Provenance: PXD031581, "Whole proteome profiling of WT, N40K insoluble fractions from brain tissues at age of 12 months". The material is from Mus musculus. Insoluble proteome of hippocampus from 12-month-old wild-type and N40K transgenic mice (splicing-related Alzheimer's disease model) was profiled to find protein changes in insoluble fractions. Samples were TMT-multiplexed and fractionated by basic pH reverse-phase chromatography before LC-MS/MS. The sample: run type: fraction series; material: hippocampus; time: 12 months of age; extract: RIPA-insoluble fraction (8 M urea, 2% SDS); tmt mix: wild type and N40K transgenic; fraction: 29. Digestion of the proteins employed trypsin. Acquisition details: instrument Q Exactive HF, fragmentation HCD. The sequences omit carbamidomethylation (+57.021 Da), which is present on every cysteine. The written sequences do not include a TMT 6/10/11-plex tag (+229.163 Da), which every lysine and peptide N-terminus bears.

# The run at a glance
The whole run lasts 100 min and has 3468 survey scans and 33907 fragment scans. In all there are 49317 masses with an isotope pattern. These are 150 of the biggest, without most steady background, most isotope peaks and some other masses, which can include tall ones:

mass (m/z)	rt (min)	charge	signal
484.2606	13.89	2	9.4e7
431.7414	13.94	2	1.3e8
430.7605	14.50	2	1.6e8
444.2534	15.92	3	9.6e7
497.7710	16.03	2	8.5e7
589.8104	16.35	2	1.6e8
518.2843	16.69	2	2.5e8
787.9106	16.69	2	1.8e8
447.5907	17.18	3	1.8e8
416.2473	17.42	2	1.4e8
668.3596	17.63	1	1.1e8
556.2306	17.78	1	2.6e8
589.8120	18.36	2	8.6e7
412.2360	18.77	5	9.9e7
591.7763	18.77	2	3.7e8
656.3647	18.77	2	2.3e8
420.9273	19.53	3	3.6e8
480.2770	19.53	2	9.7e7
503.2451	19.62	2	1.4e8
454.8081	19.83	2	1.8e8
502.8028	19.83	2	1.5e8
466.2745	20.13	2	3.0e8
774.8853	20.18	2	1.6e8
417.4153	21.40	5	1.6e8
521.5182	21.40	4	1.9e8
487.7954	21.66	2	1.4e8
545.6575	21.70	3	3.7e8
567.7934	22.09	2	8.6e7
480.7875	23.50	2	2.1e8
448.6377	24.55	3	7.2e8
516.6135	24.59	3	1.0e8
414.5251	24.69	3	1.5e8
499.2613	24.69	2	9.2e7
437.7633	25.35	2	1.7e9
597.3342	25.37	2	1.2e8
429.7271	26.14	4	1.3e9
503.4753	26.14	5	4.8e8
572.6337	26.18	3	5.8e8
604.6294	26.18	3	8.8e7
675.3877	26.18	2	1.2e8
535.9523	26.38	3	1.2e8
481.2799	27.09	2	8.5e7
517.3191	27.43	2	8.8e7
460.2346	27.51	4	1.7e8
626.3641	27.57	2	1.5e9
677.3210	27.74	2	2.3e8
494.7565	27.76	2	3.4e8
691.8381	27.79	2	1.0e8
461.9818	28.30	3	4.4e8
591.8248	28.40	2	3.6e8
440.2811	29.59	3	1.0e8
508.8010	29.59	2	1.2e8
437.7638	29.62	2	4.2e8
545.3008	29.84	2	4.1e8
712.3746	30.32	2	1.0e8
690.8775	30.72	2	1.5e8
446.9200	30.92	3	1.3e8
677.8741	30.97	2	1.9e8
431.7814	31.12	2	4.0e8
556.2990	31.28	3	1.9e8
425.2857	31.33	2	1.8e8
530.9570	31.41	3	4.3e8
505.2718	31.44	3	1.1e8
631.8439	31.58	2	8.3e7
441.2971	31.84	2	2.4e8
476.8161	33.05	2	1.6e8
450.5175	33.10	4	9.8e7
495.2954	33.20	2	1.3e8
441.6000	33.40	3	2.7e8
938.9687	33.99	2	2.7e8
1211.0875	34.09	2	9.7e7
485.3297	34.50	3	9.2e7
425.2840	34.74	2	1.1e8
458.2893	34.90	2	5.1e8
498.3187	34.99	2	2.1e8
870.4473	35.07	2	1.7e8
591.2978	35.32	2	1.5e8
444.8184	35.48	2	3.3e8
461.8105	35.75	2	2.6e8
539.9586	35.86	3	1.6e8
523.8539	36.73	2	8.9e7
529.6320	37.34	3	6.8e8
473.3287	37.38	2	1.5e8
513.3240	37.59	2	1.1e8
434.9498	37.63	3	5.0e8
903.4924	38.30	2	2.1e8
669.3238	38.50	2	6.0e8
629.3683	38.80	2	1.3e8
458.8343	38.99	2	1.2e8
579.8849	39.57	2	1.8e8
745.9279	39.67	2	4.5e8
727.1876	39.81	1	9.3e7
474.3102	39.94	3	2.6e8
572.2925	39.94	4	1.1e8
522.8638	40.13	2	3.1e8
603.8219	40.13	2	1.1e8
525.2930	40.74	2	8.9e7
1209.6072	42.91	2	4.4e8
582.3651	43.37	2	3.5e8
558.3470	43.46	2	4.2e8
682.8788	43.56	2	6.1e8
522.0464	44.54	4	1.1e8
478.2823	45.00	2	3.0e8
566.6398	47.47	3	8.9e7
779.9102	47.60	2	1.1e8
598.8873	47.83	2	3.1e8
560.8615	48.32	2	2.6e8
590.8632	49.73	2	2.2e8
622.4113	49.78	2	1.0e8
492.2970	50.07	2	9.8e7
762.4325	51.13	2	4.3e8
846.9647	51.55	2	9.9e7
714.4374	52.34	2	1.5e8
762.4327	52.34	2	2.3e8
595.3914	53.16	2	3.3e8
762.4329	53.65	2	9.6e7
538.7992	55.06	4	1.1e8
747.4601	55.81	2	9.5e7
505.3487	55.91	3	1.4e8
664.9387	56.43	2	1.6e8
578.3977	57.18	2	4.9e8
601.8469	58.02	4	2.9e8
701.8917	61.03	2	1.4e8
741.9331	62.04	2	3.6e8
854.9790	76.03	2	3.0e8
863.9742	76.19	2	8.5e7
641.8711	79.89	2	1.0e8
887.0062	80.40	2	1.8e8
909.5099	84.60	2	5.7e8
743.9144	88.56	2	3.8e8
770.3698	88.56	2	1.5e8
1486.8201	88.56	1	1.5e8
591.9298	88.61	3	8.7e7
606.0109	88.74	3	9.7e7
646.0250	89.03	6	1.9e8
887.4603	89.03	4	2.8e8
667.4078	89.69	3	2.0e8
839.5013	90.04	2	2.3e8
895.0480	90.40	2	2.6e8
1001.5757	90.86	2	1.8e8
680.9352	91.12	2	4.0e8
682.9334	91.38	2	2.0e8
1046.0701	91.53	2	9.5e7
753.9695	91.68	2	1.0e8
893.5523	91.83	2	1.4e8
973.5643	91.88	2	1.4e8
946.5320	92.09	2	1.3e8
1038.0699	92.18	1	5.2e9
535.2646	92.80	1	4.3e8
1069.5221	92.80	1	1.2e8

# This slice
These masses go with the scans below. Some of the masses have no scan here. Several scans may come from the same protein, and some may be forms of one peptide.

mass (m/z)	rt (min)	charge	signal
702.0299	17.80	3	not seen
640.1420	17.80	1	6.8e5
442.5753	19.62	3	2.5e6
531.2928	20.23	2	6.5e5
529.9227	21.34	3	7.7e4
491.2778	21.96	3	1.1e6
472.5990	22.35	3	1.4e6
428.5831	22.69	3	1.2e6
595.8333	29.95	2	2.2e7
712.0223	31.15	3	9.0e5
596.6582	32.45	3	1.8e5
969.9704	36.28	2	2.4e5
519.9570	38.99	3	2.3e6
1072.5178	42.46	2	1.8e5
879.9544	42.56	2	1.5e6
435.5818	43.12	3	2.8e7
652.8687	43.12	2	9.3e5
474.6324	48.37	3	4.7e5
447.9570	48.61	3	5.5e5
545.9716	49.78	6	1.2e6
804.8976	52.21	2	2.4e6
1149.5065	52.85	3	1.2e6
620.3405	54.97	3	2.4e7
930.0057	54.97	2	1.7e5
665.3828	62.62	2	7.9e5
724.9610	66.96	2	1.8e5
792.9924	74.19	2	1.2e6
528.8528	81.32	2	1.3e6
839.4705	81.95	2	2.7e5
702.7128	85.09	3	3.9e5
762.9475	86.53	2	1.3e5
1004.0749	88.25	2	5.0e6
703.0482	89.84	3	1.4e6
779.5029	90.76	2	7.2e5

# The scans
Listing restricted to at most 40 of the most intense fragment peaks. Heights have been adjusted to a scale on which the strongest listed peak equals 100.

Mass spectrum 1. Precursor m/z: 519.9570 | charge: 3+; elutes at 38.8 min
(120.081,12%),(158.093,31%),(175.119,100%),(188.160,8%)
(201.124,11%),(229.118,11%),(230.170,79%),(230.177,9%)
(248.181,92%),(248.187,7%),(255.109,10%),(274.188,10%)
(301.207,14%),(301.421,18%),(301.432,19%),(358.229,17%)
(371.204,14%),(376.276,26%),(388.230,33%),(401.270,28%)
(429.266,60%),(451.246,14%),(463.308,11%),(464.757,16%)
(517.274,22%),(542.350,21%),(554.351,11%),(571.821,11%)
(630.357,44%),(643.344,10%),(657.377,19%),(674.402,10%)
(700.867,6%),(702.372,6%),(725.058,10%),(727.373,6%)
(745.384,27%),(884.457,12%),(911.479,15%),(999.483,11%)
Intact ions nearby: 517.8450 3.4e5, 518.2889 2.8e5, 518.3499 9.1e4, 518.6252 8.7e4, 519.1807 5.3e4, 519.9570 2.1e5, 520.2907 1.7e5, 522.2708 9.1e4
Top hit: AGALDRDLENVR
Posterior probability: 0.99
Source protein: Laminin subunit alpha-1 (Lama1, P19137)
Identified fragments: y1-NH3 158.093; y1 175.119; int. LD-CO 201.124; int. LD 229.118; whole tag 230.170; y2 274.188; b1 301.207; b2 358.229; y3-NH3 371.204; y3 388.230; a3 401.270; b3 429.266; y7++ 451.246; b7++ 464.757; y4 517.274; b4 542.350; y5 630.357; b5 657.377; y6-H2O 727.373; y6 745.384; y7-NH3 884.457; b7-NH3 911.479; y8-NH3 999.483

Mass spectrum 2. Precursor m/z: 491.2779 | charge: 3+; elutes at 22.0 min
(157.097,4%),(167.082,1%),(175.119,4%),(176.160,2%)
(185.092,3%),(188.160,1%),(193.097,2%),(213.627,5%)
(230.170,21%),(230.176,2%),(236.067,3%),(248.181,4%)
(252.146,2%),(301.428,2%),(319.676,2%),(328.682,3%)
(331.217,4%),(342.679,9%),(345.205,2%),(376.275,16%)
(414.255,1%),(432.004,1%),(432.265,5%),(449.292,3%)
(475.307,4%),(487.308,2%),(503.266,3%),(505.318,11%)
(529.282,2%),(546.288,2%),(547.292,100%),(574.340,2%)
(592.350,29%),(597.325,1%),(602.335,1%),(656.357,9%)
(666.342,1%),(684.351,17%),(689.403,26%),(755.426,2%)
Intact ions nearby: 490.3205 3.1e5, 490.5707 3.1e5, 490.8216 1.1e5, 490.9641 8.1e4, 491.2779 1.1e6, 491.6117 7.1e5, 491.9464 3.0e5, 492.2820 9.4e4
Top hit: TTDHVPSEK
Posterior probability: 0.99
Source protein: TBC domain-containing protein kinase-like protein (Tbck, Q8BM85)
Identified fragments: int. PS-CO 157.097; int. PS-H2O 167.082; int. PS 185.092; whole tag 230.170; b1 331.217; b4++ 342.679; y4++ 345.205; y1 376.275; b2-H2O 414.255; b2 432.265; y2-H2O 487.308; y2 505.318; b3-H2O 529.282; b3 547.292; y3-H2O 574.340; y3 592.350; a4 656.357; b4-H2O 666.342; b4 684.351; y4 689.403

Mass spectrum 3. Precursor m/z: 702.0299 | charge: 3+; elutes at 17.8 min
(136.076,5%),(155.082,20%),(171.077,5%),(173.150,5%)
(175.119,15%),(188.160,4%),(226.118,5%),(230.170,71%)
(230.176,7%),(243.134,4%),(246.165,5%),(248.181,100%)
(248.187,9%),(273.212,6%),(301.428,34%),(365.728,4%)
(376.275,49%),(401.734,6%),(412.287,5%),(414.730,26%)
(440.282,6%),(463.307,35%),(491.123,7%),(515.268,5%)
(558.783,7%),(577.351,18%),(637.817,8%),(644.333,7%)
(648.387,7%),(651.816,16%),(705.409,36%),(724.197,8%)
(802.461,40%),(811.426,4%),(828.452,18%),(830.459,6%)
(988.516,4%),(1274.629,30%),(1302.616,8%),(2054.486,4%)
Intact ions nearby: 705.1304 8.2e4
Top hit: ARAGQDSGGSGEPGANSK
Posterior probability: 0.99
Source protein: Sphingomyelin phosphodiesterase 3 (Smpd3, Q9JJY3)
Identified fragments: int. PG 155.082; int. PGA 226.118; whole tag 230.170; a1 273.212; y1 376.275; y6++ 401.734; b6++ 414.730; b2-NH3 440.282; y2 463.307; b9++ 515.268; b10++ 558.783; y3 577.351; y4 648.387; b12++ 651.816; y5 705.409; y6 802.461; b6-NH3 811.426; b6 828.452; y8 988.516; a12 1274.629; b12 1302.616

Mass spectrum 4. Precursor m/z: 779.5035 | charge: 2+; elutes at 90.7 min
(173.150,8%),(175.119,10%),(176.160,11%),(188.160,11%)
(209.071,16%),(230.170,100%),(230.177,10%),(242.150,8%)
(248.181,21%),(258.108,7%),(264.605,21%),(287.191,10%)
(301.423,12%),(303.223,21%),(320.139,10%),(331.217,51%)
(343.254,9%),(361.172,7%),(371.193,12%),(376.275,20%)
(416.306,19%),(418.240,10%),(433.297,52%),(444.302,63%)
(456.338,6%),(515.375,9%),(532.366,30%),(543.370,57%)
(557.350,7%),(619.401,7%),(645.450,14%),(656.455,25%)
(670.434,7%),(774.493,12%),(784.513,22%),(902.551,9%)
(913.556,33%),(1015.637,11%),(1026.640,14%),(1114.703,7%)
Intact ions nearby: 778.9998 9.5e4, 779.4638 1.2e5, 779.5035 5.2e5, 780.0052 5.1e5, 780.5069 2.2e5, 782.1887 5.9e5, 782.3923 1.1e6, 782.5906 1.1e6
Top hit: TIVLQEIVGK
Posterior probability: 0.99
Source protein: Activin receptor type-1C (Acvr1c, Q8K348)
Identified fragments: whole tag 230.170; int. LQ 242.150; int. QE 258.108; a1 303.223; b1 331.217; int. LQE 371.193; y1 376.275; a2 416.306; y2 433.297; b2 444.302; a3 515.375; y3 532.366; b3 543.370; y4 645.450; b4 656.455; y5 774.493; b5 784.513; y6 902.551; b6 913.556; y7 1015.637; b7 1026.640; y8 1114.703

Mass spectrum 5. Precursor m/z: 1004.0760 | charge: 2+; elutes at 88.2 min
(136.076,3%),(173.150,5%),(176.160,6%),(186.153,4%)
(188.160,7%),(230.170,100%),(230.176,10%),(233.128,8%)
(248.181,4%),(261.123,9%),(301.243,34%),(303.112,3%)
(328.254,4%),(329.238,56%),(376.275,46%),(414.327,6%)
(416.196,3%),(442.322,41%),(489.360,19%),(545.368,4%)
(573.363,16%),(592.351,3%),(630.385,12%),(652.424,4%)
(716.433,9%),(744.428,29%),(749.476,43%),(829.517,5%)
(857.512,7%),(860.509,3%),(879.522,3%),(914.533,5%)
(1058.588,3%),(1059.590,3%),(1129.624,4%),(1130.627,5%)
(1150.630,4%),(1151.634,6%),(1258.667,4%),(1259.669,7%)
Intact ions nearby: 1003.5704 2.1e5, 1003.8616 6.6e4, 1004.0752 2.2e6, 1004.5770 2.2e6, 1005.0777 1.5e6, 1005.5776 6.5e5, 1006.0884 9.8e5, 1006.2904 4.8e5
Top hit: VLMGNIGSGAEPYIK
Posterior probability: 0.99
Source protein: Dedicator of cytokinesis protein 10 (Dock10, Q8BZN6)
Identified fragments: immonium Y 136.076; whole tag 230.170; int. PY-CO 233.128; int. PY 261.123; a1 301.243; int. MGN 303.112; b1 329.238; y1 376.275; a2 414.327; int. LMGN 416.196; b2 442.322; y2 489.360; a3 545.368; b3 573.363; b4 630.385; y3 652.424; a5 716.433; b5 744.428; y4 749.476; a6 829.517; b6 857.512; y5-H2O 860.509; b7 914.533; b9 1058.588; b9 M+1 1059.590; b10 1129.624; b10 M+1 1130.627; y9 1150.630; b11 1258.667

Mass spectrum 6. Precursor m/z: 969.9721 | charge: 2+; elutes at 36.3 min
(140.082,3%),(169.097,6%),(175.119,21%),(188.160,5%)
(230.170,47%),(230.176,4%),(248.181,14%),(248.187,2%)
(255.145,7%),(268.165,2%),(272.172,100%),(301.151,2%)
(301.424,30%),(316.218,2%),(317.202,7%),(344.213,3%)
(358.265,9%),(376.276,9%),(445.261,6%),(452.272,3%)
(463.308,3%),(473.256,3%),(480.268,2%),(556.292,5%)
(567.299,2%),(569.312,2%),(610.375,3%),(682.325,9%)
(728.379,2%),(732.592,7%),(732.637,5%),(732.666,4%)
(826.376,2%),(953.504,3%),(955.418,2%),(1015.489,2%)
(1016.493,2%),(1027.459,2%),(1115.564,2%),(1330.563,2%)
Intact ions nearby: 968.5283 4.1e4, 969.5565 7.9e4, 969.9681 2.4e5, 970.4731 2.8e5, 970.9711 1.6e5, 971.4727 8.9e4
Top hit: SYSDGSEASSEFSK
Posterior probability: 0.90
Source protein: Oxysterol-binding protein-related protein 3 (Osbpl3, Q9DBS9)
Identified fragments: whole tag 230.170; b1 317.202; y1-H2O 358.265; y1 376.276; a2 452.272; y2 463.308; b2 480.268; b3 567.299; y3 610.375; b4 682.325; b6 826.376; b7 955.418

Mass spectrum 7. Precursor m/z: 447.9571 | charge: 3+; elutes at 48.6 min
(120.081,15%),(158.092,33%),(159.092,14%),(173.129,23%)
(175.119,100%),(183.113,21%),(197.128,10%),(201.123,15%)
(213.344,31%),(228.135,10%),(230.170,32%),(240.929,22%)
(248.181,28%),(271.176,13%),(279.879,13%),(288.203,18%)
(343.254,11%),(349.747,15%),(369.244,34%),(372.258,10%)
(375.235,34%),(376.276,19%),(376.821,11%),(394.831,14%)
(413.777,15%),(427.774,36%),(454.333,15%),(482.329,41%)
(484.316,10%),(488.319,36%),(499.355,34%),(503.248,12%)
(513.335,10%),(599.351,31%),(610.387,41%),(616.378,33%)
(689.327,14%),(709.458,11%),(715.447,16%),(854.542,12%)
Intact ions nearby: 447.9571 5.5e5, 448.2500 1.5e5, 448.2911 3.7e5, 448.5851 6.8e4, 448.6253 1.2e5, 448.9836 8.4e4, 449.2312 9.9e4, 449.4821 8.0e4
Top hit: RLQVQLSIR
Posterior probability: 0.99
Source protein: Laminin subunit alpha-1 (Lama1, P19137)
Identified fragments: y1-NH3 158.092; int. LS-CO 173.129; y1 175.119; int. LS-H2O 183.113; int. LS 201.123; int. QV 228.135; whole tag 230.170; y2-NH3 271.176; y2 288.203; y3 375.235; b5++ 427.774; b2-NH3 482.329; b6++ 484.316; y4 488.319; b2 499.355; y5-NH3 599.351; b3-NH3 610.387; y5 616.378; b4-NH3 709.458; y6 715.447; b5 854.542

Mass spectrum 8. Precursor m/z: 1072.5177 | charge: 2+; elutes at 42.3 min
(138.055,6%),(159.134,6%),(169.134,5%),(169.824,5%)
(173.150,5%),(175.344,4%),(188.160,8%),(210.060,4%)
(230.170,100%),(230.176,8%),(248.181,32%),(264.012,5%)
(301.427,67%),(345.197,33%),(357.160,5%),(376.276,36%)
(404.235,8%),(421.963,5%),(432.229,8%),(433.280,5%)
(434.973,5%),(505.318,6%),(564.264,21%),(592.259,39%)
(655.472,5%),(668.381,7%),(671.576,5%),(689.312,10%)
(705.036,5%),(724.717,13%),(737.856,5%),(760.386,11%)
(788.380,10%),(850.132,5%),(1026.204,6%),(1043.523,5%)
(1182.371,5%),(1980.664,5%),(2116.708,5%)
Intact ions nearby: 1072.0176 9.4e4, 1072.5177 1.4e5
Top hit: DSCPVLCGGNGEYEK picked at isotope +1
Posterior probability: 0.98
Source protein: Teneurin-1 (Tenm1, Q9WTS4)
Identified fragments: whole tag 230.170; b1 345.197; int. CPV 357.160; y1 376.276; a2 404.235; b2 432.229; y2 505.318; a3 564.264; b3 592.259; y3 668.381; b4 689.312; a5 760.386; b5 788.380

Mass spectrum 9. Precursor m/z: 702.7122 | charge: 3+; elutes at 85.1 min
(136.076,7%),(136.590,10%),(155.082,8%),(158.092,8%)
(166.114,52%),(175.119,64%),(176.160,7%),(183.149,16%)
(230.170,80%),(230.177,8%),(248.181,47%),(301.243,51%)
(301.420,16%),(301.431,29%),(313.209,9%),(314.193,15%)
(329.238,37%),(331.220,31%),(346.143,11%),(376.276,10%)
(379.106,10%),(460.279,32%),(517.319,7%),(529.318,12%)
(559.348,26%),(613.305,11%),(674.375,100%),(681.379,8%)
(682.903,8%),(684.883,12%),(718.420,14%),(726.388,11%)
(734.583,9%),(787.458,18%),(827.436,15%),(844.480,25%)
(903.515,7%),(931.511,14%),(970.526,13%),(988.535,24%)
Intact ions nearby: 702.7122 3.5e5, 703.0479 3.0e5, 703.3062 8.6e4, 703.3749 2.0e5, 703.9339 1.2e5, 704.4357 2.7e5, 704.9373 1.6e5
Top hit: VMVDLGSGPLTLM[+15.9949]TDRR
Posterior probability: 0.99
Source protein: Laminin subunit alpha-1 (Lama1, P19137)
Identified fragments: int. GP 155.082; y1-NH3 158.092; y2++ 166.114; y1 175.119; whole tag 230.170; a1 301.243; y2-H2O 313.209; y2-NH3 314.193; b1 329.238; y2 331.220; int. MVD 346.143; b2 460.279; b3 559.348; b4 674.375; precursor-CH4SO+++ 681.379; b5 787.458; b6 844.480; a7 903.515; b7 931.511; b8-H2O 970.526; b8 988.535

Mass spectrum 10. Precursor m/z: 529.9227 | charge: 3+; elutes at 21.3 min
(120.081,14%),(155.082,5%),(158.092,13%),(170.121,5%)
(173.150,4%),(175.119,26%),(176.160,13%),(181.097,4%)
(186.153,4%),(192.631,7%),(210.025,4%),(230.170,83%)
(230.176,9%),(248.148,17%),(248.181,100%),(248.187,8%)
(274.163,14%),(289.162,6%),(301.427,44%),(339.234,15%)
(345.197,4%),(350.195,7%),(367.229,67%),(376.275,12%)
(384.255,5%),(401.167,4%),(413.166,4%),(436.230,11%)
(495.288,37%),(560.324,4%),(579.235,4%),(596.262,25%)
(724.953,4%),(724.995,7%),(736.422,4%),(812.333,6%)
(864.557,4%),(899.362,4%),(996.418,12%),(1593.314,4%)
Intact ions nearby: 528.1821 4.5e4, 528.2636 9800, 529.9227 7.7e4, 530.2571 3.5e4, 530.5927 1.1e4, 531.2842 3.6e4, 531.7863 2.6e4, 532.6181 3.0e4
Top hit: HQPPSTN[+0.9840]CFGGR
Posterior probability: 0.98
Source protein: NEDD4-like E3 ubiquitin-protein ligase WWP2 (Wwp2, Q9DBH0)
Identified fragments: immonium F 120.081; y1-NH3 158.092; y1 175.119; whole tag 230.170; b2++ 248.148; y3 289.162; a1 339.234; b4++ 345.197; b1 367.229; int. PSTN[+0.9840] 401.167; y4 436.230; b2 495.288; y5-NH3 579.235; y5 596.262; y7 812.333; y8 899.362; y9 996.418

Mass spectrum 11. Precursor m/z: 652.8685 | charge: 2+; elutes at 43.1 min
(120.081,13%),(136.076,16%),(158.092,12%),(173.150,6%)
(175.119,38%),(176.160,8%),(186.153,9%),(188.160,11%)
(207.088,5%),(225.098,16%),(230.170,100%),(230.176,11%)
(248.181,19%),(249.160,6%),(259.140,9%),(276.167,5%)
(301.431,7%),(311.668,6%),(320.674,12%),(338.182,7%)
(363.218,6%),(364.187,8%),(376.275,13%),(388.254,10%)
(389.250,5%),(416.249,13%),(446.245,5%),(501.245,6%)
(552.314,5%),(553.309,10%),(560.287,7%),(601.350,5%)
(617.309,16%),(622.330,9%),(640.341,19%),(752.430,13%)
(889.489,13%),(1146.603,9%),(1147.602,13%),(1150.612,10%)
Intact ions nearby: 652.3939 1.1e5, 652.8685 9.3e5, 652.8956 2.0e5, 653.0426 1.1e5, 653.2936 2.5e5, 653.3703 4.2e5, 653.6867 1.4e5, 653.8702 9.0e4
Top hit: WHSIYITR
Posterior probability: 0.99
Source protein: Laminin subunit alpha-1 (Lama1, P19137)
Identified fragments: immonium Y 136.076; y1-NH3 158.092; y1 175.119; whole tag 230.170; y2-NH3 259.140; y2 276.167; int. HSI 338.182; int. SIY 364.187; a1 388.254; y3 389.250; b1 416.249; int. HSIY 501.245; y4 552.314; b2 553.309; b3-H2O 622.330; b3 640.341; y6 752.430; y7 889.489

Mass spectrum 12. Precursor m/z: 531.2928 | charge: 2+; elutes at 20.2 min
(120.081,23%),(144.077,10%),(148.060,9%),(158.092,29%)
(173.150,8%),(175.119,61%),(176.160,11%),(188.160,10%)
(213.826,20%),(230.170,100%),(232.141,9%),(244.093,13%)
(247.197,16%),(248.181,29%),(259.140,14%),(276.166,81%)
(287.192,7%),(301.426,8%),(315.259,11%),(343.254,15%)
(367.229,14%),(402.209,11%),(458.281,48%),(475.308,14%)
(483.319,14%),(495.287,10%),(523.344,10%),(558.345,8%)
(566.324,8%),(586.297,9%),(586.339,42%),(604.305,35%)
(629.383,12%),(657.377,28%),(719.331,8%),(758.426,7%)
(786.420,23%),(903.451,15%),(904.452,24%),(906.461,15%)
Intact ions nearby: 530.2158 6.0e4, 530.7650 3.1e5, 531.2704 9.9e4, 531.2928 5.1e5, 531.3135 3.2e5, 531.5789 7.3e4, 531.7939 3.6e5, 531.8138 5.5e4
Top hit: LDQAETR
Posterior probability: 0.99
Source protein: Dedicator of cytokinesis protein 10 (Dock10, Q8BZN6)
Identified fragments: y1-NH3 158.092; y1 175.119; whole tag 230.170; int. DQ 244.093; y2-NH3 259.140; y2 276.166; a1 315.259; b1 343.254; b2 458.281; a3 558.345; y5-H2O 586.297; b3 586.339; y5 604.305; a4 629.383; b4 657.377; y6 719.331; a5 758.426; b5 786.420

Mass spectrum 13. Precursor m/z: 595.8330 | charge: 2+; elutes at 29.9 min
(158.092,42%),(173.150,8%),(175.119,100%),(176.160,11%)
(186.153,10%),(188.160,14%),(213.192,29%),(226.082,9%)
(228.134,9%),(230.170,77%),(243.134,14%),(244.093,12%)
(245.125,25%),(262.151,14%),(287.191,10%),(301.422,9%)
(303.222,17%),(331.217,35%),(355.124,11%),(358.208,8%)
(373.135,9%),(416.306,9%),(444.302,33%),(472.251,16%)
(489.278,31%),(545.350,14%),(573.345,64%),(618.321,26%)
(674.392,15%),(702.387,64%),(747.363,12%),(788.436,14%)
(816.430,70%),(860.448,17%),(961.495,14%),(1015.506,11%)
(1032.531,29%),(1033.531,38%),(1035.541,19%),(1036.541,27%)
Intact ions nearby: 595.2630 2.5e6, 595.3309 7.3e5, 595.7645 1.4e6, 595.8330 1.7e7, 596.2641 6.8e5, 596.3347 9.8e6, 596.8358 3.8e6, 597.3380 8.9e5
Top hit: TLEENLSR
Posterior probability: 0.99
Source protein: Laminin subunit alpha-1 (Lama1, P19137)
Identified fragments: y1-NH3 158.092; y1 175.119; int. EN-H2O 226.082; int. NL 228.134; whole tag 230.170; int. LE 243.134; int. EN 244.093; y2-NH3 245.125; y2 262.151; a1 303.222; b1 331.217; int. EEN-H2O 355.124; y3-NH3 358.208; int. EEN 373.135; a2 416.306; b2 444.302; y4-NH3 472.251; y4 489.278; a3 545.350; b3 573.345; y5 618.321; a4 674.392; b4 702.387; y6 747.363; a5 788.436; b5 816.430; y7 860.448

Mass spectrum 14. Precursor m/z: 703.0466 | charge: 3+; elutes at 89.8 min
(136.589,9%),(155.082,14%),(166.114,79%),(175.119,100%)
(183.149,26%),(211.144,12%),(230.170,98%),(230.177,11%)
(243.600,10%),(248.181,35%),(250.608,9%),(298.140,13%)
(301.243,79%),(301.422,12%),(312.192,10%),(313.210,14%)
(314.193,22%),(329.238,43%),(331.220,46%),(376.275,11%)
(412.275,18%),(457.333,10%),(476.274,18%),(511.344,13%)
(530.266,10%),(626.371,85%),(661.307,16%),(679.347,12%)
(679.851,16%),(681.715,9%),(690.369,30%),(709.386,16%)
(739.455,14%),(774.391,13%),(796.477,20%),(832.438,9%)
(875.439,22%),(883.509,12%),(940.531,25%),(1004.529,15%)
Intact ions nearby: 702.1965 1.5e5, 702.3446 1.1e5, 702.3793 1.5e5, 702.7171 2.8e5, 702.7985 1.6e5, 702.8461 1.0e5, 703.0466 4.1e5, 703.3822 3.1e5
Top hit: VM[+15.9949]VDLGSGPLTLMTDRR picked at isotope +1
Posterior probability: 0.90
Source protein: Laminin subunit alpha-1 (Lama1, P19137)
Identified fragments: int. GP 155.082; y2++ 166.114; y1 175.119; int. PL-CO 183.149; int. PL 211.144; whole tag 230.170; a1 301.243; int. PLT 312.192; y2-H2O 313.210; y2-NH3 314.193; b1 329.238; y2 331.220; b2-CH4SO 412.275; b2 476.274; b3-CH4SO 511.344; y4-NH3 530.266; b4-CH4SO 626.371; y5-NH3 661.307; b4 690.369; b5-CH4SO 739.455; y6-NH3 774.391; b6-CH4SO 796.477; y7-NH3 875.439; b7-CH4SO 883.509; b8-CH4SO 940.531; b8 1004.529

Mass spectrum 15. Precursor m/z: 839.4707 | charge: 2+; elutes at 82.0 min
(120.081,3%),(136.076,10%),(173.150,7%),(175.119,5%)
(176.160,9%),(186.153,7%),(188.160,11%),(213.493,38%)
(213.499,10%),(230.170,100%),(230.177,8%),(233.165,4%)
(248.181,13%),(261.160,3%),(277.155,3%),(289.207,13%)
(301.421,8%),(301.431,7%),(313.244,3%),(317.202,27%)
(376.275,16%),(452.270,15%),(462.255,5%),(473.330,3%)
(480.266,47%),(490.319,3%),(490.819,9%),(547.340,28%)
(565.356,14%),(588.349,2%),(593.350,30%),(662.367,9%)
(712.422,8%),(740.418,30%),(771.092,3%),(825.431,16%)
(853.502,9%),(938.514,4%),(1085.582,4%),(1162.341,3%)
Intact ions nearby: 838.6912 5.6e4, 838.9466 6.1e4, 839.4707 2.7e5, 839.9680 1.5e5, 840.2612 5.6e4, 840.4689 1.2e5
Top hit: SYIFIYDGNK
Posterior probability: 0.99
Source protein: Leukocyte surface antigen CD47 (Cd47, Q61735)
Identified fragments: immonium F 120.081; immonium Y 136.076; whole tag 230.170; int. IF-CO 233.165; int. IF 261.160; int. YI 277.155; a1 289.207; b1 317.202; y1 376.275; a2 452.270; b2-H2O 462.255; b2 480.266; y2 490.319; y3 547.340; a3 565.356; b3 593.350; y4 662.367; a4 712.422; b4 740.418; y5 825.431; b5 853.502; y6 938.514; y7 1085.582

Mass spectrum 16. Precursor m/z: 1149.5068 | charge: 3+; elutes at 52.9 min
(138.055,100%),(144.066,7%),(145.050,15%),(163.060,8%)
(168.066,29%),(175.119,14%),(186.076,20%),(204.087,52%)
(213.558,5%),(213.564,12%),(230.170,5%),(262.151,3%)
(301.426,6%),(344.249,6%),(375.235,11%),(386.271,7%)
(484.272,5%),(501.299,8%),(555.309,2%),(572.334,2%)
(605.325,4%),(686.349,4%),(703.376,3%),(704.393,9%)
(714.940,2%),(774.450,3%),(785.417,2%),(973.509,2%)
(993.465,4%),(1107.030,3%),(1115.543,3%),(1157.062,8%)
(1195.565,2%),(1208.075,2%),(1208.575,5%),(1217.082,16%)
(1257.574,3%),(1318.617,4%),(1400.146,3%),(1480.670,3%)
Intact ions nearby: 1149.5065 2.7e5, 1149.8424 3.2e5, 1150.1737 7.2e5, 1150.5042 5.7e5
Top hit: RDAMVGN[+1216.4229]YTCEVTELSR
Posterior probability: 0.90
Source protein: Leukocyte surface antigen CD47 (Cd47, Q61735)
Identified fragments: HexNAc fragment 138.055; HexNAc fragment 144.066; HexNAc-2H2O 168.066; y1 175.119; HexNAc-H2O 186.076; HexNAc 204.087; whole tag 230.170; y2 262.151; y3 375.235; b1 386.271; b2-NH3 484.272; b2 501.299; b3-NH3 555.309; b3 572.334; y5 605.325; b4-NH3 686.349; b4 703.376; y6 704.393; b5-NH3 785.417; b7 973.509; y8 993.465; Y0++ 1115.543; Y1++ 1217.082; y10 1257.574; Y2++ 1318.617; Y4++ 1480.670

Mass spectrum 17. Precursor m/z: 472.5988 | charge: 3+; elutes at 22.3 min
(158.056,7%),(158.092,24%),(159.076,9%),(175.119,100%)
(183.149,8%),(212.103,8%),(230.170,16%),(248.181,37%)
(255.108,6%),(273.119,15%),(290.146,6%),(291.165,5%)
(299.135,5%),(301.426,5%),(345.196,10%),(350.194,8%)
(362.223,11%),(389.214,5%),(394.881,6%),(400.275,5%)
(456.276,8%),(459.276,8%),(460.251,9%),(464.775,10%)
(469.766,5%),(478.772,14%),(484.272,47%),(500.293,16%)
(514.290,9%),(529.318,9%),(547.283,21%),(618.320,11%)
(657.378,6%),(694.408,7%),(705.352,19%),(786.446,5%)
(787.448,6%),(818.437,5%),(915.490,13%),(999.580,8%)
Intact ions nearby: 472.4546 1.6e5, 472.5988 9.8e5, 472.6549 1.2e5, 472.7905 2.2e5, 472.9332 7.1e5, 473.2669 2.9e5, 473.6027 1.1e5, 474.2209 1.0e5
Top hit: DRPLSASAVDR
Posterior probability: 0.99
Source protein: Laminin subunit alpha-1 (Lama1, P19137)
Identified fragments: y1-NH3 158.092; int. SA 159.076; y1 175.119; whole tag 230.170; y2-NH3 273.119; y2 290.146; b3-NH3++ 291.165; b1 345.196; y3 389.214; y4 460.251; b7-H2O++ 469.766; b7++ 478.772; b2-NH3 484.272; b8++ 514.290; y5 547.283; y6 618.320; b4-NH3 694.408; y7 705.352; y8 818.437; y9 915.490

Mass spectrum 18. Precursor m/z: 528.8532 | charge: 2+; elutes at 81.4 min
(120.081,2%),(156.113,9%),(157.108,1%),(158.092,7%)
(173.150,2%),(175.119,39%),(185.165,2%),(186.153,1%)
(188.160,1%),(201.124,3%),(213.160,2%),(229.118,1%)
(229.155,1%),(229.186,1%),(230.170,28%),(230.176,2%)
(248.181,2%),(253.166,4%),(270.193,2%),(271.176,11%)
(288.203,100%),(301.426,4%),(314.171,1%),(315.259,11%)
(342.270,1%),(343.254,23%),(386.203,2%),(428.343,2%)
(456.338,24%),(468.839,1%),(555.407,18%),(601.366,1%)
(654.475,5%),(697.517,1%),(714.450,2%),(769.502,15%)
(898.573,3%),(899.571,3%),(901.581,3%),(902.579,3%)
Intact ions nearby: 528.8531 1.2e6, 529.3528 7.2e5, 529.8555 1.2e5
Top hit: LLVVDIR
Posterior probability: 0.99
Source protein: TBC domain-containing protein kinase-like protein (Tbck, Q8BM85)
Identified fragments: y1-H2O 157.108; y1-NH3 158.092; y1 175.119; int. LV-CO 185.165; int. DI-CO 201.124; int. LV 213.160; int. DI 229.118; whole tag 230.170; y2-H2O 270.193; y2-NH3 271.176; y2 288.203; int. VVD 314.171; a1 315.259; b1 343.254; y3-NH3 386.203; a2 428.343; b2 456.338; b3 555.407; y5 601.366; b4 654.475; y6 714.450; b5 769.502

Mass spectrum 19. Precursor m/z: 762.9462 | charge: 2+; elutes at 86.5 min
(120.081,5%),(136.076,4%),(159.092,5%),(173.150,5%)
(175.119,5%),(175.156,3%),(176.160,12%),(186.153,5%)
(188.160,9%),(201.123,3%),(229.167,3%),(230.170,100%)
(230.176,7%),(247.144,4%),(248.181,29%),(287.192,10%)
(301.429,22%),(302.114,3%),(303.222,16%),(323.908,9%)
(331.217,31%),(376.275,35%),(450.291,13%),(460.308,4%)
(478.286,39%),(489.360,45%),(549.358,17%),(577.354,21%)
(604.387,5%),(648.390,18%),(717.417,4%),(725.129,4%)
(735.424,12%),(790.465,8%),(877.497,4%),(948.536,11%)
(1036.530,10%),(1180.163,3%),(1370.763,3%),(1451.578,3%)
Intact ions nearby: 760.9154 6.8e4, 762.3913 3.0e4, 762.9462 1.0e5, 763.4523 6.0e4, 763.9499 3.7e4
Top hit: TFVASWDLK
Posterior probability: 0.99
Source protein: Zinc finger protein 668 (Znf668, Q8K2R5)
Identified fragments: immonium F 120.081; immonium W 159.092; whole tag 230.170; int. FV 247.144; int. WD 302.114; a1 303.222; b1 331.217; y1 376.275; a2 450.291; b2 478.286; y2 489.360; a3 549.358; b3 577.354; y3 604.387; b4 648.390; b5-H2O 717.417; b5 735.424; y4 790.465; y5 877.497; y6 948.536; b7 1036.530

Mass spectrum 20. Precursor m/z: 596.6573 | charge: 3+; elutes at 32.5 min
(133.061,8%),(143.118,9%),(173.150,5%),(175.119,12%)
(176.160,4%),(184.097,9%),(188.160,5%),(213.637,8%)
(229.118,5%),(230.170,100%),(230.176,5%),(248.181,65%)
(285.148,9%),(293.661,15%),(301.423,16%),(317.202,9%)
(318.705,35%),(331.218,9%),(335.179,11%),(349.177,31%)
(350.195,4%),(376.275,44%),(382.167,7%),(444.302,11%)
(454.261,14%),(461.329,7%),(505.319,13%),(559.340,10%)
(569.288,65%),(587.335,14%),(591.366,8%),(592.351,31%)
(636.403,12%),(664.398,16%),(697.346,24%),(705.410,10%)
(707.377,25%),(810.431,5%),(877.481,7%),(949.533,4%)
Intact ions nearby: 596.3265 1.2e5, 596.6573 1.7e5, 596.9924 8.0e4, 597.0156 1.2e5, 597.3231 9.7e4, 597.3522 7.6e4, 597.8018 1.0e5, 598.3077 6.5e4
Top hit: SHDQLTGLDSEK
Posterior probability: 0.99
Source protein: Kinesin-like protein KIF1C (Kif1c, O35071)
Identified fragments: whole tag 230.170; b3++ 285.148; b1 317.202; b4++ 349.177; y1 376.275; b2 454.261; y2 505.319; b3 569.288; y3 592.351; b4 697.346; y4 707.377; b5 810.431; y6 877.481

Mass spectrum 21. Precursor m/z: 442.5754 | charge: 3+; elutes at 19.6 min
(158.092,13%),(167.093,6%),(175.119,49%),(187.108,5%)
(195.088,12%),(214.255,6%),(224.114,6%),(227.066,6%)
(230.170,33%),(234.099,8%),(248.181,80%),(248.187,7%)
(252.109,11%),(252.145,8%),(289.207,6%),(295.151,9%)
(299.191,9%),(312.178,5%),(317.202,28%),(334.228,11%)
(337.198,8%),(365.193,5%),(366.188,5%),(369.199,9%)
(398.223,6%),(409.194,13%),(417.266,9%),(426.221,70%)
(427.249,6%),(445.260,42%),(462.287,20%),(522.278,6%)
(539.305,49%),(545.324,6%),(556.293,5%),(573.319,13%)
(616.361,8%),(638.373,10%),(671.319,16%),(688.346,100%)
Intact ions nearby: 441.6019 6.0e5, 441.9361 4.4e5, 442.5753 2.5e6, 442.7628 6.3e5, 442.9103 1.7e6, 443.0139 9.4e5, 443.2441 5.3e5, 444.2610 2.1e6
Top hit: SQQDVLGGHR
Posterior probability: 0.99
Source protein: Laminin subunit alpha-1 (Lama1, P19137)
Identified fragments: y1-NH3 158.092; int. GH-CO 167.093; y1 175.119; int. GH 195.088; whole tag 230.170; int. GGH 252.109; a1 289.207; y2-NH3 295.151; y2 312.178; b1 317.202; int. LGGH 365.193; y3 369.199; y4-NH3 409.194; a2 417.266; y4 426.221; b2-H2O 427.249; b2 445.260; y5-NH3 522.278; y5 539.305; a3 545.324; b3-NH3 556.293; b3 573.319; y6 638.373; b4-NH3 671.319; b4 688.346

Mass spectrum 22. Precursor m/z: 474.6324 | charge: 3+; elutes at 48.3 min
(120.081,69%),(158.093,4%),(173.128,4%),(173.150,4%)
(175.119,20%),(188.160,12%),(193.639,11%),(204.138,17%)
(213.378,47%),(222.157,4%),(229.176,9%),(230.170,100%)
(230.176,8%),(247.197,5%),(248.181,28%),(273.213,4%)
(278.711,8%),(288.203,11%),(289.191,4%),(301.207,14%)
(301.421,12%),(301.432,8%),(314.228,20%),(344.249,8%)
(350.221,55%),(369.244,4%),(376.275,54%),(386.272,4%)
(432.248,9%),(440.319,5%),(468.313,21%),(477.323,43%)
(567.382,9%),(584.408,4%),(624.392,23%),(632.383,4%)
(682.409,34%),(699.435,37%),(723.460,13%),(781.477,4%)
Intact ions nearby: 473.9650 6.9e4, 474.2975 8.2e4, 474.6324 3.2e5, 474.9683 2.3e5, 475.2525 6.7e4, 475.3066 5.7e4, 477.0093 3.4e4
Top hit: RVVDVFTK
Posterior probability: 0.90
Source protein: N-acetyltransferase 8F1 (Nat8f1, Q9JIZ0)
Identified fragments: immonium F 120.081; b1++ 193.639; whole tag 230.170; b4++ 350.221; y1 376.275; b1 386.272; b2-NH3 468.313; y2 477.323; b3-NH3 567.382; b3 584.408; y3 624.392; b4-NH3 682.409; b4 699.435; y4 723.460; b5-NH3 781.477

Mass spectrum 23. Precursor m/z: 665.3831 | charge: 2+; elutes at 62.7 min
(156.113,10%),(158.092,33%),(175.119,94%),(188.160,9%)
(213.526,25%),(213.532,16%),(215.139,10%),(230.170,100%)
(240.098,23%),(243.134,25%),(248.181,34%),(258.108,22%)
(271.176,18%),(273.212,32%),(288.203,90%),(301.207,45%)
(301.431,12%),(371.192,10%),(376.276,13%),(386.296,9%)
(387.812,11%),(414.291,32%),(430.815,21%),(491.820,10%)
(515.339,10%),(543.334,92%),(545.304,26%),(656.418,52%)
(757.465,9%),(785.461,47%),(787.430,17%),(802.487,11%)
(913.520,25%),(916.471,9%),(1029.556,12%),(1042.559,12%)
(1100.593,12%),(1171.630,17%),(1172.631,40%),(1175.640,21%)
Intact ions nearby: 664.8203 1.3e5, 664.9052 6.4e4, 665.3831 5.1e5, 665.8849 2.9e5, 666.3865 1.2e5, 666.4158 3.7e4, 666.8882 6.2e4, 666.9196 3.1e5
Top hit: ALELEQELR
Posterior probability: 0.99
Source protein: Alanine aminotransferase 1 (Gpt, Q8QZR5)
Identified fragments: y1-NH3 158.092; y1 175.119; int. LE-CO 215.139; whole tag 230.170; int. EQ-H2O 240.098; int. LE 243.134; int. EQ 258.108; y2-NH3 271.176; a1 273.212; y2 288.203; b1 301.207; int. LEQ 371.192; a2 386.296; b2 414.291; a3 515.339; b3 543.334; y4 545.304; b4 656.418; a5 757.465; b5 785.461; y6 787.430; b6 913.520; y7 916.471; y8 1029.556; b7 1042.559

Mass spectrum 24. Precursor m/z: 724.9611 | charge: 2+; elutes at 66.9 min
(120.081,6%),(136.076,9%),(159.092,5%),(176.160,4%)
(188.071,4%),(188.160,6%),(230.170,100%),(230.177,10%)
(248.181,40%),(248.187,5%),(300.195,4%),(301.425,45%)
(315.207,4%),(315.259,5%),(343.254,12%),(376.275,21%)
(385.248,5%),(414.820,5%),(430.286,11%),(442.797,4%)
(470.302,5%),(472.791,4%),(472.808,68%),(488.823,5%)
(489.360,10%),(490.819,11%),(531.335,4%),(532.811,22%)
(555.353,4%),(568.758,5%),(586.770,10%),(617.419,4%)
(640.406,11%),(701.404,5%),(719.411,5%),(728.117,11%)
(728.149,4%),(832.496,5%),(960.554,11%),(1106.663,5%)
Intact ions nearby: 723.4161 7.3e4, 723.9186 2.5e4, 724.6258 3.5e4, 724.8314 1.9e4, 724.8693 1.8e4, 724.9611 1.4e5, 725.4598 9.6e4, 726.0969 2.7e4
Top hit: LSTTSLQLK
Posterior probability: 0.99
Source protein: DNA-directed RNA polymerase I subunit RPA43 (Polr1f, Q78WZ7)
Identified fragments: whole tag 230.170; a1 315.259; b1 343.254; y1 376.275; b2 430.286; y2 489.360; b3 531.335; y3 617.419; b5-H2O 701.404; b5 719.411; b6 832.496; b7 960.554; y8 1106.663

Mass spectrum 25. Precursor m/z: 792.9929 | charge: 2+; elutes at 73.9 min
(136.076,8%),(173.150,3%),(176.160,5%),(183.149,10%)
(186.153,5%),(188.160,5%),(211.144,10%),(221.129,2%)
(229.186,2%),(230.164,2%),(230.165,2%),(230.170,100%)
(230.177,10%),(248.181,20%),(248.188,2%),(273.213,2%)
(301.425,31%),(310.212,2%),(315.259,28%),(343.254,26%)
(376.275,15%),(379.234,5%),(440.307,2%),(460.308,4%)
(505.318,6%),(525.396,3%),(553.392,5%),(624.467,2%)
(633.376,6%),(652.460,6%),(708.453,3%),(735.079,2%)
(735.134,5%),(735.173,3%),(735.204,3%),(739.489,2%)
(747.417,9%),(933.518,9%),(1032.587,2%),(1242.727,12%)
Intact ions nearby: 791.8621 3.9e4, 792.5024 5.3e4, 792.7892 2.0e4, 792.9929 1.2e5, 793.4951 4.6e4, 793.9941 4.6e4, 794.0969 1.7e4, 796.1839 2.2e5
Top hit: LPLVSVNQEK
Posterior probability: 0.99
Source protein: Calcium-activated potassium channel subunit alpha-1 (Kcnma1, Q08460)
Identified fragments: whole tag 230.170; int. PLV 310.212; a1 315.259; b1 343.254; y1 376.275; b2 440.307; y2 505.318; a3 525.396; b3 553.392; a4 624.467; y3 633.376; b4 652.460; b5 739.489; y4 747.417; y6 933.518; y7 1032.587; y9 1242.727

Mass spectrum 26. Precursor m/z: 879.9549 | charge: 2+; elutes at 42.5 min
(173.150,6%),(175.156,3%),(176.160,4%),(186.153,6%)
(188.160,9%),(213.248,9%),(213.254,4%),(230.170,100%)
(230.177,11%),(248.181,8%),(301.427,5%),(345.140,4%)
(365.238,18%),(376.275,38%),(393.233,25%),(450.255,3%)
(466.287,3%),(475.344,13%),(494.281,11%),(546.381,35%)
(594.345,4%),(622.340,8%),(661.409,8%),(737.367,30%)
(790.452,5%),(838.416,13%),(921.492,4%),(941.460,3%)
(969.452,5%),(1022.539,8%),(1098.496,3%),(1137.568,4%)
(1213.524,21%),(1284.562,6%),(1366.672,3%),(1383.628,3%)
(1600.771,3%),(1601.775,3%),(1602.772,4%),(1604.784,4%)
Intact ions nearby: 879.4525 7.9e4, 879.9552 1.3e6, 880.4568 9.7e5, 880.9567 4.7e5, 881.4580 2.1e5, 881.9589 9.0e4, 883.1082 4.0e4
Top hit: YTQDTMEDAVK
Posterior probability: 0.99
Source protein: von Willebrand factor A domain-containing protein 5A (Vwa5a, Q99KC8)
Identified fragments: whole tag 230.170; int. TQD 345.140; a1 365.238; y1 376.275; b1 393.233; a2 466.287; y2 475.344; b2 494.281; y3 546.381; a3 594.345; b3 622.340; y4 661.409; b4 737.367; y5 790.452; b5 838.416; y6 921.492; a6 941.460; b6 969.452; y7 1022.539; b7 1098.496; y8 1137.568; b8 1213.524; b9 1284.562; y10 1366.672; b10 1383.628

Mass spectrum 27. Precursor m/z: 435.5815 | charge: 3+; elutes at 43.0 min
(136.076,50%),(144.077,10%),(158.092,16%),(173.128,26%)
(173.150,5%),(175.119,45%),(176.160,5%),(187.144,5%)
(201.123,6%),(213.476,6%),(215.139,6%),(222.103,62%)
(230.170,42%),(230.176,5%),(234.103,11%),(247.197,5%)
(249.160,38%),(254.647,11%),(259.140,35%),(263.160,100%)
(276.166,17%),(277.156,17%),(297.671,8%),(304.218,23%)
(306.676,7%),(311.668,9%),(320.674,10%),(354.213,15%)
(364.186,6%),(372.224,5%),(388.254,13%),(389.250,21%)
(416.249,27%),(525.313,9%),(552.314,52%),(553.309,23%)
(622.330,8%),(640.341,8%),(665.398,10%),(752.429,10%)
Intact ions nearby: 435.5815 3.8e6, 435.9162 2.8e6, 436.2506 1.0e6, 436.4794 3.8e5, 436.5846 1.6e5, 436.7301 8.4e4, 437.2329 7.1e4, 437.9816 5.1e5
The same neutral mass as scan 11, in a different charge state and at about the same time. Recurring here: that scan's b1, b2, b3, y1, y2, y3, y4 and y6.
Top hit: WHSIYITR
Posterior probability: 0.99
Source protein: Laminin subunit alpha-1 (Lama1, P19137)
Identified fragments: immonium Y 136.076; y1-NH3 158.092; int. SI-CO 173.128; y1 175.119; int. IT-CO 187.144; int. SI 201.123; int. IT 215.139; whole tag 230.170; y2-NH3 259.140; y2 276.166; b2++ 277.156; b3-H2O++ 311.668; b3++ 320.674; int. SIY 364.186; y3-NH3 372.224; a1 388.254; y3 389.250; b1 416.249; a2 525.313; y4 552.314; b2 553.309; b3-H2O 622.330; b3 640.341; y5 665.398; y6 752.429

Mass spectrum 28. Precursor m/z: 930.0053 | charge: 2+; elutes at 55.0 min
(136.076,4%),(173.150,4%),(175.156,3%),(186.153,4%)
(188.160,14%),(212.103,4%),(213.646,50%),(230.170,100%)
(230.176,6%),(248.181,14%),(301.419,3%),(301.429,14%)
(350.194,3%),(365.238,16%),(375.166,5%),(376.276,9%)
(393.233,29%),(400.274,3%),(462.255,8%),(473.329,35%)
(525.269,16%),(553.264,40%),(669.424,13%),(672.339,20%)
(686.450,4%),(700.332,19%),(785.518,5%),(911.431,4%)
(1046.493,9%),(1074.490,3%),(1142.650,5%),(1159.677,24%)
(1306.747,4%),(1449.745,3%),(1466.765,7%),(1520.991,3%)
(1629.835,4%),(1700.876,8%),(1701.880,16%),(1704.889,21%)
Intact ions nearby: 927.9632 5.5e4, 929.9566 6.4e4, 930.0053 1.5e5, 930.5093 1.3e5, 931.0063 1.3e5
Top hit: YCFPNYVGRPK
Posterior probability: 0.99
Source protein: Beta-centractin (Actr1b, Q8R5C5) (or a close relative)
Identified fragments: immonium Y 136.076; int. PN 212.103; whole tag 230.170; a1 365.238; int. PNY 375.166; y1 376.276; b1 393.233; y2 473.329; a2 525.269; b2 553.264; y4-NH3 669.424; a3 672.339; y4 686.450; b3 700.332; y5 785.518; b5 911.431; a6 1046.493; b6 1074.490; y8-NH3 1142.650; y8 1159.677; y9 1306.747; y10-NH3 1449.745; y10 1466.765

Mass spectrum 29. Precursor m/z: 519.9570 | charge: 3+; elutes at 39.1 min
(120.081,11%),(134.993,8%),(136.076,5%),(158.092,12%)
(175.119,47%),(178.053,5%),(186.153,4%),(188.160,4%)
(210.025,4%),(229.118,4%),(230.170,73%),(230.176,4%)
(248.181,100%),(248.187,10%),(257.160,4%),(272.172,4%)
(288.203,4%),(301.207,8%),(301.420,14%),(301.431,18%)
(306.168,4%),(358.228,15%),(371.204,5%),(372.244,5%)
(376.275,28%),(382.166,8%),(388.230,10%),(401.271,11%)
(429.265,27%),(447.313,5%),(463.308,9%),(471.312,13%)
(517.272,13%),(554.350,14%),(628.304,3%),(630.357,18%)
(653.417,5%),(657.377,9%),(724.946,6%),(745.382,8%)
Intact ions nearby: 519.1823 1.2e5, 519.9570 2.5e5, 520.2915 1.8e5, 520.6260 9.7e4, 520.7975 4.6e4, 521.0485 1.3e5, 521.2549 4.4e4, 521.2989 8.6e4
Same precursor as scan 1 and at about the same time. Recurring here: scan 1's b2, b3, b5, y1, y3, y4, y5 and y6.
Top hit: AGALDRDLENVR
Posterior probability: 0.99
Source protein: Laminin subunit alpha-1 (Lama1, P19137)
Identified fragments: y1-NH3 158.092; y1 175.119; whole tag 230.170; y2-NH3 257.160; b1 301.207; b2 358.228; y3-NH3 371.204; y3 388.230; a3 401.271; b3 429.265; y4 517.272; y5 630.357; b5 657.377; y6 745.382

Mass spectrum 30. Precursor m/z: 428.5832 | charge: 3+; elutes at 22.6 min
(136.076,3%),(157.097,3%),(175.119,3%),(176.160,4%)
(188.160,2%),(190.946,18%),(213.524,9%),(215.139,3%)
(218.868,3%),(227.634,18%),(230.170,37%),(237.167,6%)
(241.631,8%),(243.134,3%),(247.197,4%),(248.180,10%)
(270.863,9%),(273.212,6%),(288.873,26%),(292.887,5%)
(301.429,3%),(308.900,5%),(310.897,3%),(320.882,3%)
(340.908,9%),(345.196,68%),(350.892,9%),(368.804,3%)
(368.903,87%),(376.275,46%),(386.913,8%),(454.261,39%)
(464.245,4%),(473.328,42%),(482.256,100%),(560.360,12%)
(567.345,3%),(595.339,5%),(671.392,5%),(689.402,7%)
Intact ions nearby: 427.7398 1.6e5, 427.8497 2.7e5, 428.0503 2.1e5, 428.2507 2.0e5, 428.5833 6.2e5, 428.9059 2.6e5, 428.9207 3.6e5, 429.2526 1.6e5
Top hit: DHIESPK
Posterior probability: 0.99
Source protein: Calmodulin-regulated spectrin-associated protein 2 (Camsap2, Q8C1B1)
Identified fragments: int. IE-CO 215.139; whole tag 230.170; y2++ 237.167; b2++ 241.631; int. IE 243.134; b1 345.196; y1 376.275; a2 454.261; b2-H2O 464.245; y2 473.328; b2 482.256; y3 560.360; a3 567.345; b3 595.339; y4-H2O 671.392; y4 689.402

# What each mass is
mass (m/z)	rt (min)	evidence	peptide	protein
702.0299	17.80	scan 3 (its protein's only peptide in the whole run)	ARAGQDSGGSGEPGANSK	Smpd3 (rests on one peptide)
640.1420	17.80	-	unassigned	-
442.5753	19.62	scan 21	SQQDVLGGHR	Lama1
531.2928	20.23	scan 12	LDQAETR	Dock10
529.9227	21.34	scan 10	HQPPSTN[+0.9840]CFGGR	Wwp2
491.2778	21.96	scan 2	TTDHVPSEK	Tbck
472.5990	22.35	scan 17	DRPLSASAVDR	Lama1
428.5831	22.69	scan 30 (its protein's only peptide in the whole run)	DHIESPK	Camsap2 (rests on one peptide)
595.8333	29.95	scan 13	TLEENLSR	Lama1
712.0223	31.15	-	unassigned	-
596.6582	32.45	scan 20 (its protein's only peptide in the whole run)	SHDQLTGLDSEK	Kif1c (rests on one peptide)
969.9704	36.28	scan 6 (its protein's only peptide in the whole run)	SYSDGSEASSEFSK	Osbpl3 (rests on one peptide)
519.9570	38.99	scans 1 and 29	AGALDRDLENVR	Lama1
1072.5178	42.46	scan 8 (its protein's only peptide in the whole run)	DSCPVLCGGNGEYEK picked at isotope +1	Tenm1 (rests on one peptide)
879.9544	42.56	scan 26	YTQDTMEDAVK	Vwa5a
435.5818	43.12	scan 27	WHSIYITR	Lama1
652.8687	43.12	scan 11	WHSIYITR	Lama1
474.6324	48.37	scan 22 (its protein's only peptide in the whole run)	RVVDVFTK	Nat8f1 (rests on one peptide)
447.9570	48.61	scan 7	RLQVQLSIR	Lama1
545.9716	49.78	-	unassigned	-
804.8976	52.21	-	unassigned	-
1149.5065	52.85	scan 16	RDAMVGN[+1216.4229]YTCEVTELSR	Cd47
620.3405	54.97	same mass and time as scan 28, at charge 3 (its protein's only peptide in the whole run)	YCFPNYVGRPK	Actr1b (or a close relative) (rests on one peptide)
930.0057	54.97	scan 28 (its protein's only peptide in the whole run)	YCFPNYVGRPK	Actr1b (or a close relative) (rests on one peptide)
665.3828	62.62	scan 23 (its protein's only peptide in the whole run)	ALELEQELR	Gpt (rests on one peptide)
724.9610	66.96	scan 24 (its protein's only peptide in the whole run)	LSTTSLQLK	Polr1f (rests on one peptide)
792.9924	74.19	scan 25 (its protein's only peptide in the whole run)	LPLVSVNQEK	Kcnma1 (rests on one peptide)
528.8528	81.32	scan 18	LLVVDIR	Tbck
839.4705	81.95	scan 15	SYIFIYDGNK	Cd47
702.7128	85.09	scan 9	VMVDLGSGPLTLM[+15.9949]TDRR	Lama1
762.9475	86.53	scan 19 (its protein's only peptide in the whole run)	TFVASWDLK	Znf668 (rests on one peptide)
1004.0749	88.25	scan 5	VLMGNIGSGAEPYIK	Dock10
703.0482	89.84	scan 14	VM[+15.9949]VDLGSGPLTLMTDRR picked at isotope +1	Lama1
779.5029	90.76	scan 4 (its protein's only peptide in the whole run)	TIVLQEIVGK	Acvr1c (rests on one peptide)

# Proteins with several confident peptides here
- Scans 1, 7, 9, 11, 13, 14, 17, 21, 27 and 29: 7 peptides of Laminin subunit alpha-1 (Lama1, P19137). These scans cover residues 548-557, 1889-1900, 2097-2104, 2208-2215, 2372-2388, 2744-2752 and 2882-2892 of its 3083 residues.
- Scans 2 and 18: 2 peptides of TBC domain-containing protein kinase-like protein (Tbck, Q8BM85). These scans cover residues 169-177 and 794-800 of its 893 residues.
- Scans 5 and 12: 2 peptides of Dedicator of cytokinesis protein 10 (Dock10, Q8BZN6). These scans cover residues 514-528 and 1329-1335 of its 2187 residues.
- Scans 15 and 16: 2 peptides of Leukocyte surface antigen CD47 (Cd47, Q61735). These scans cover residues 63-72 and 103-119 of its 303 residues.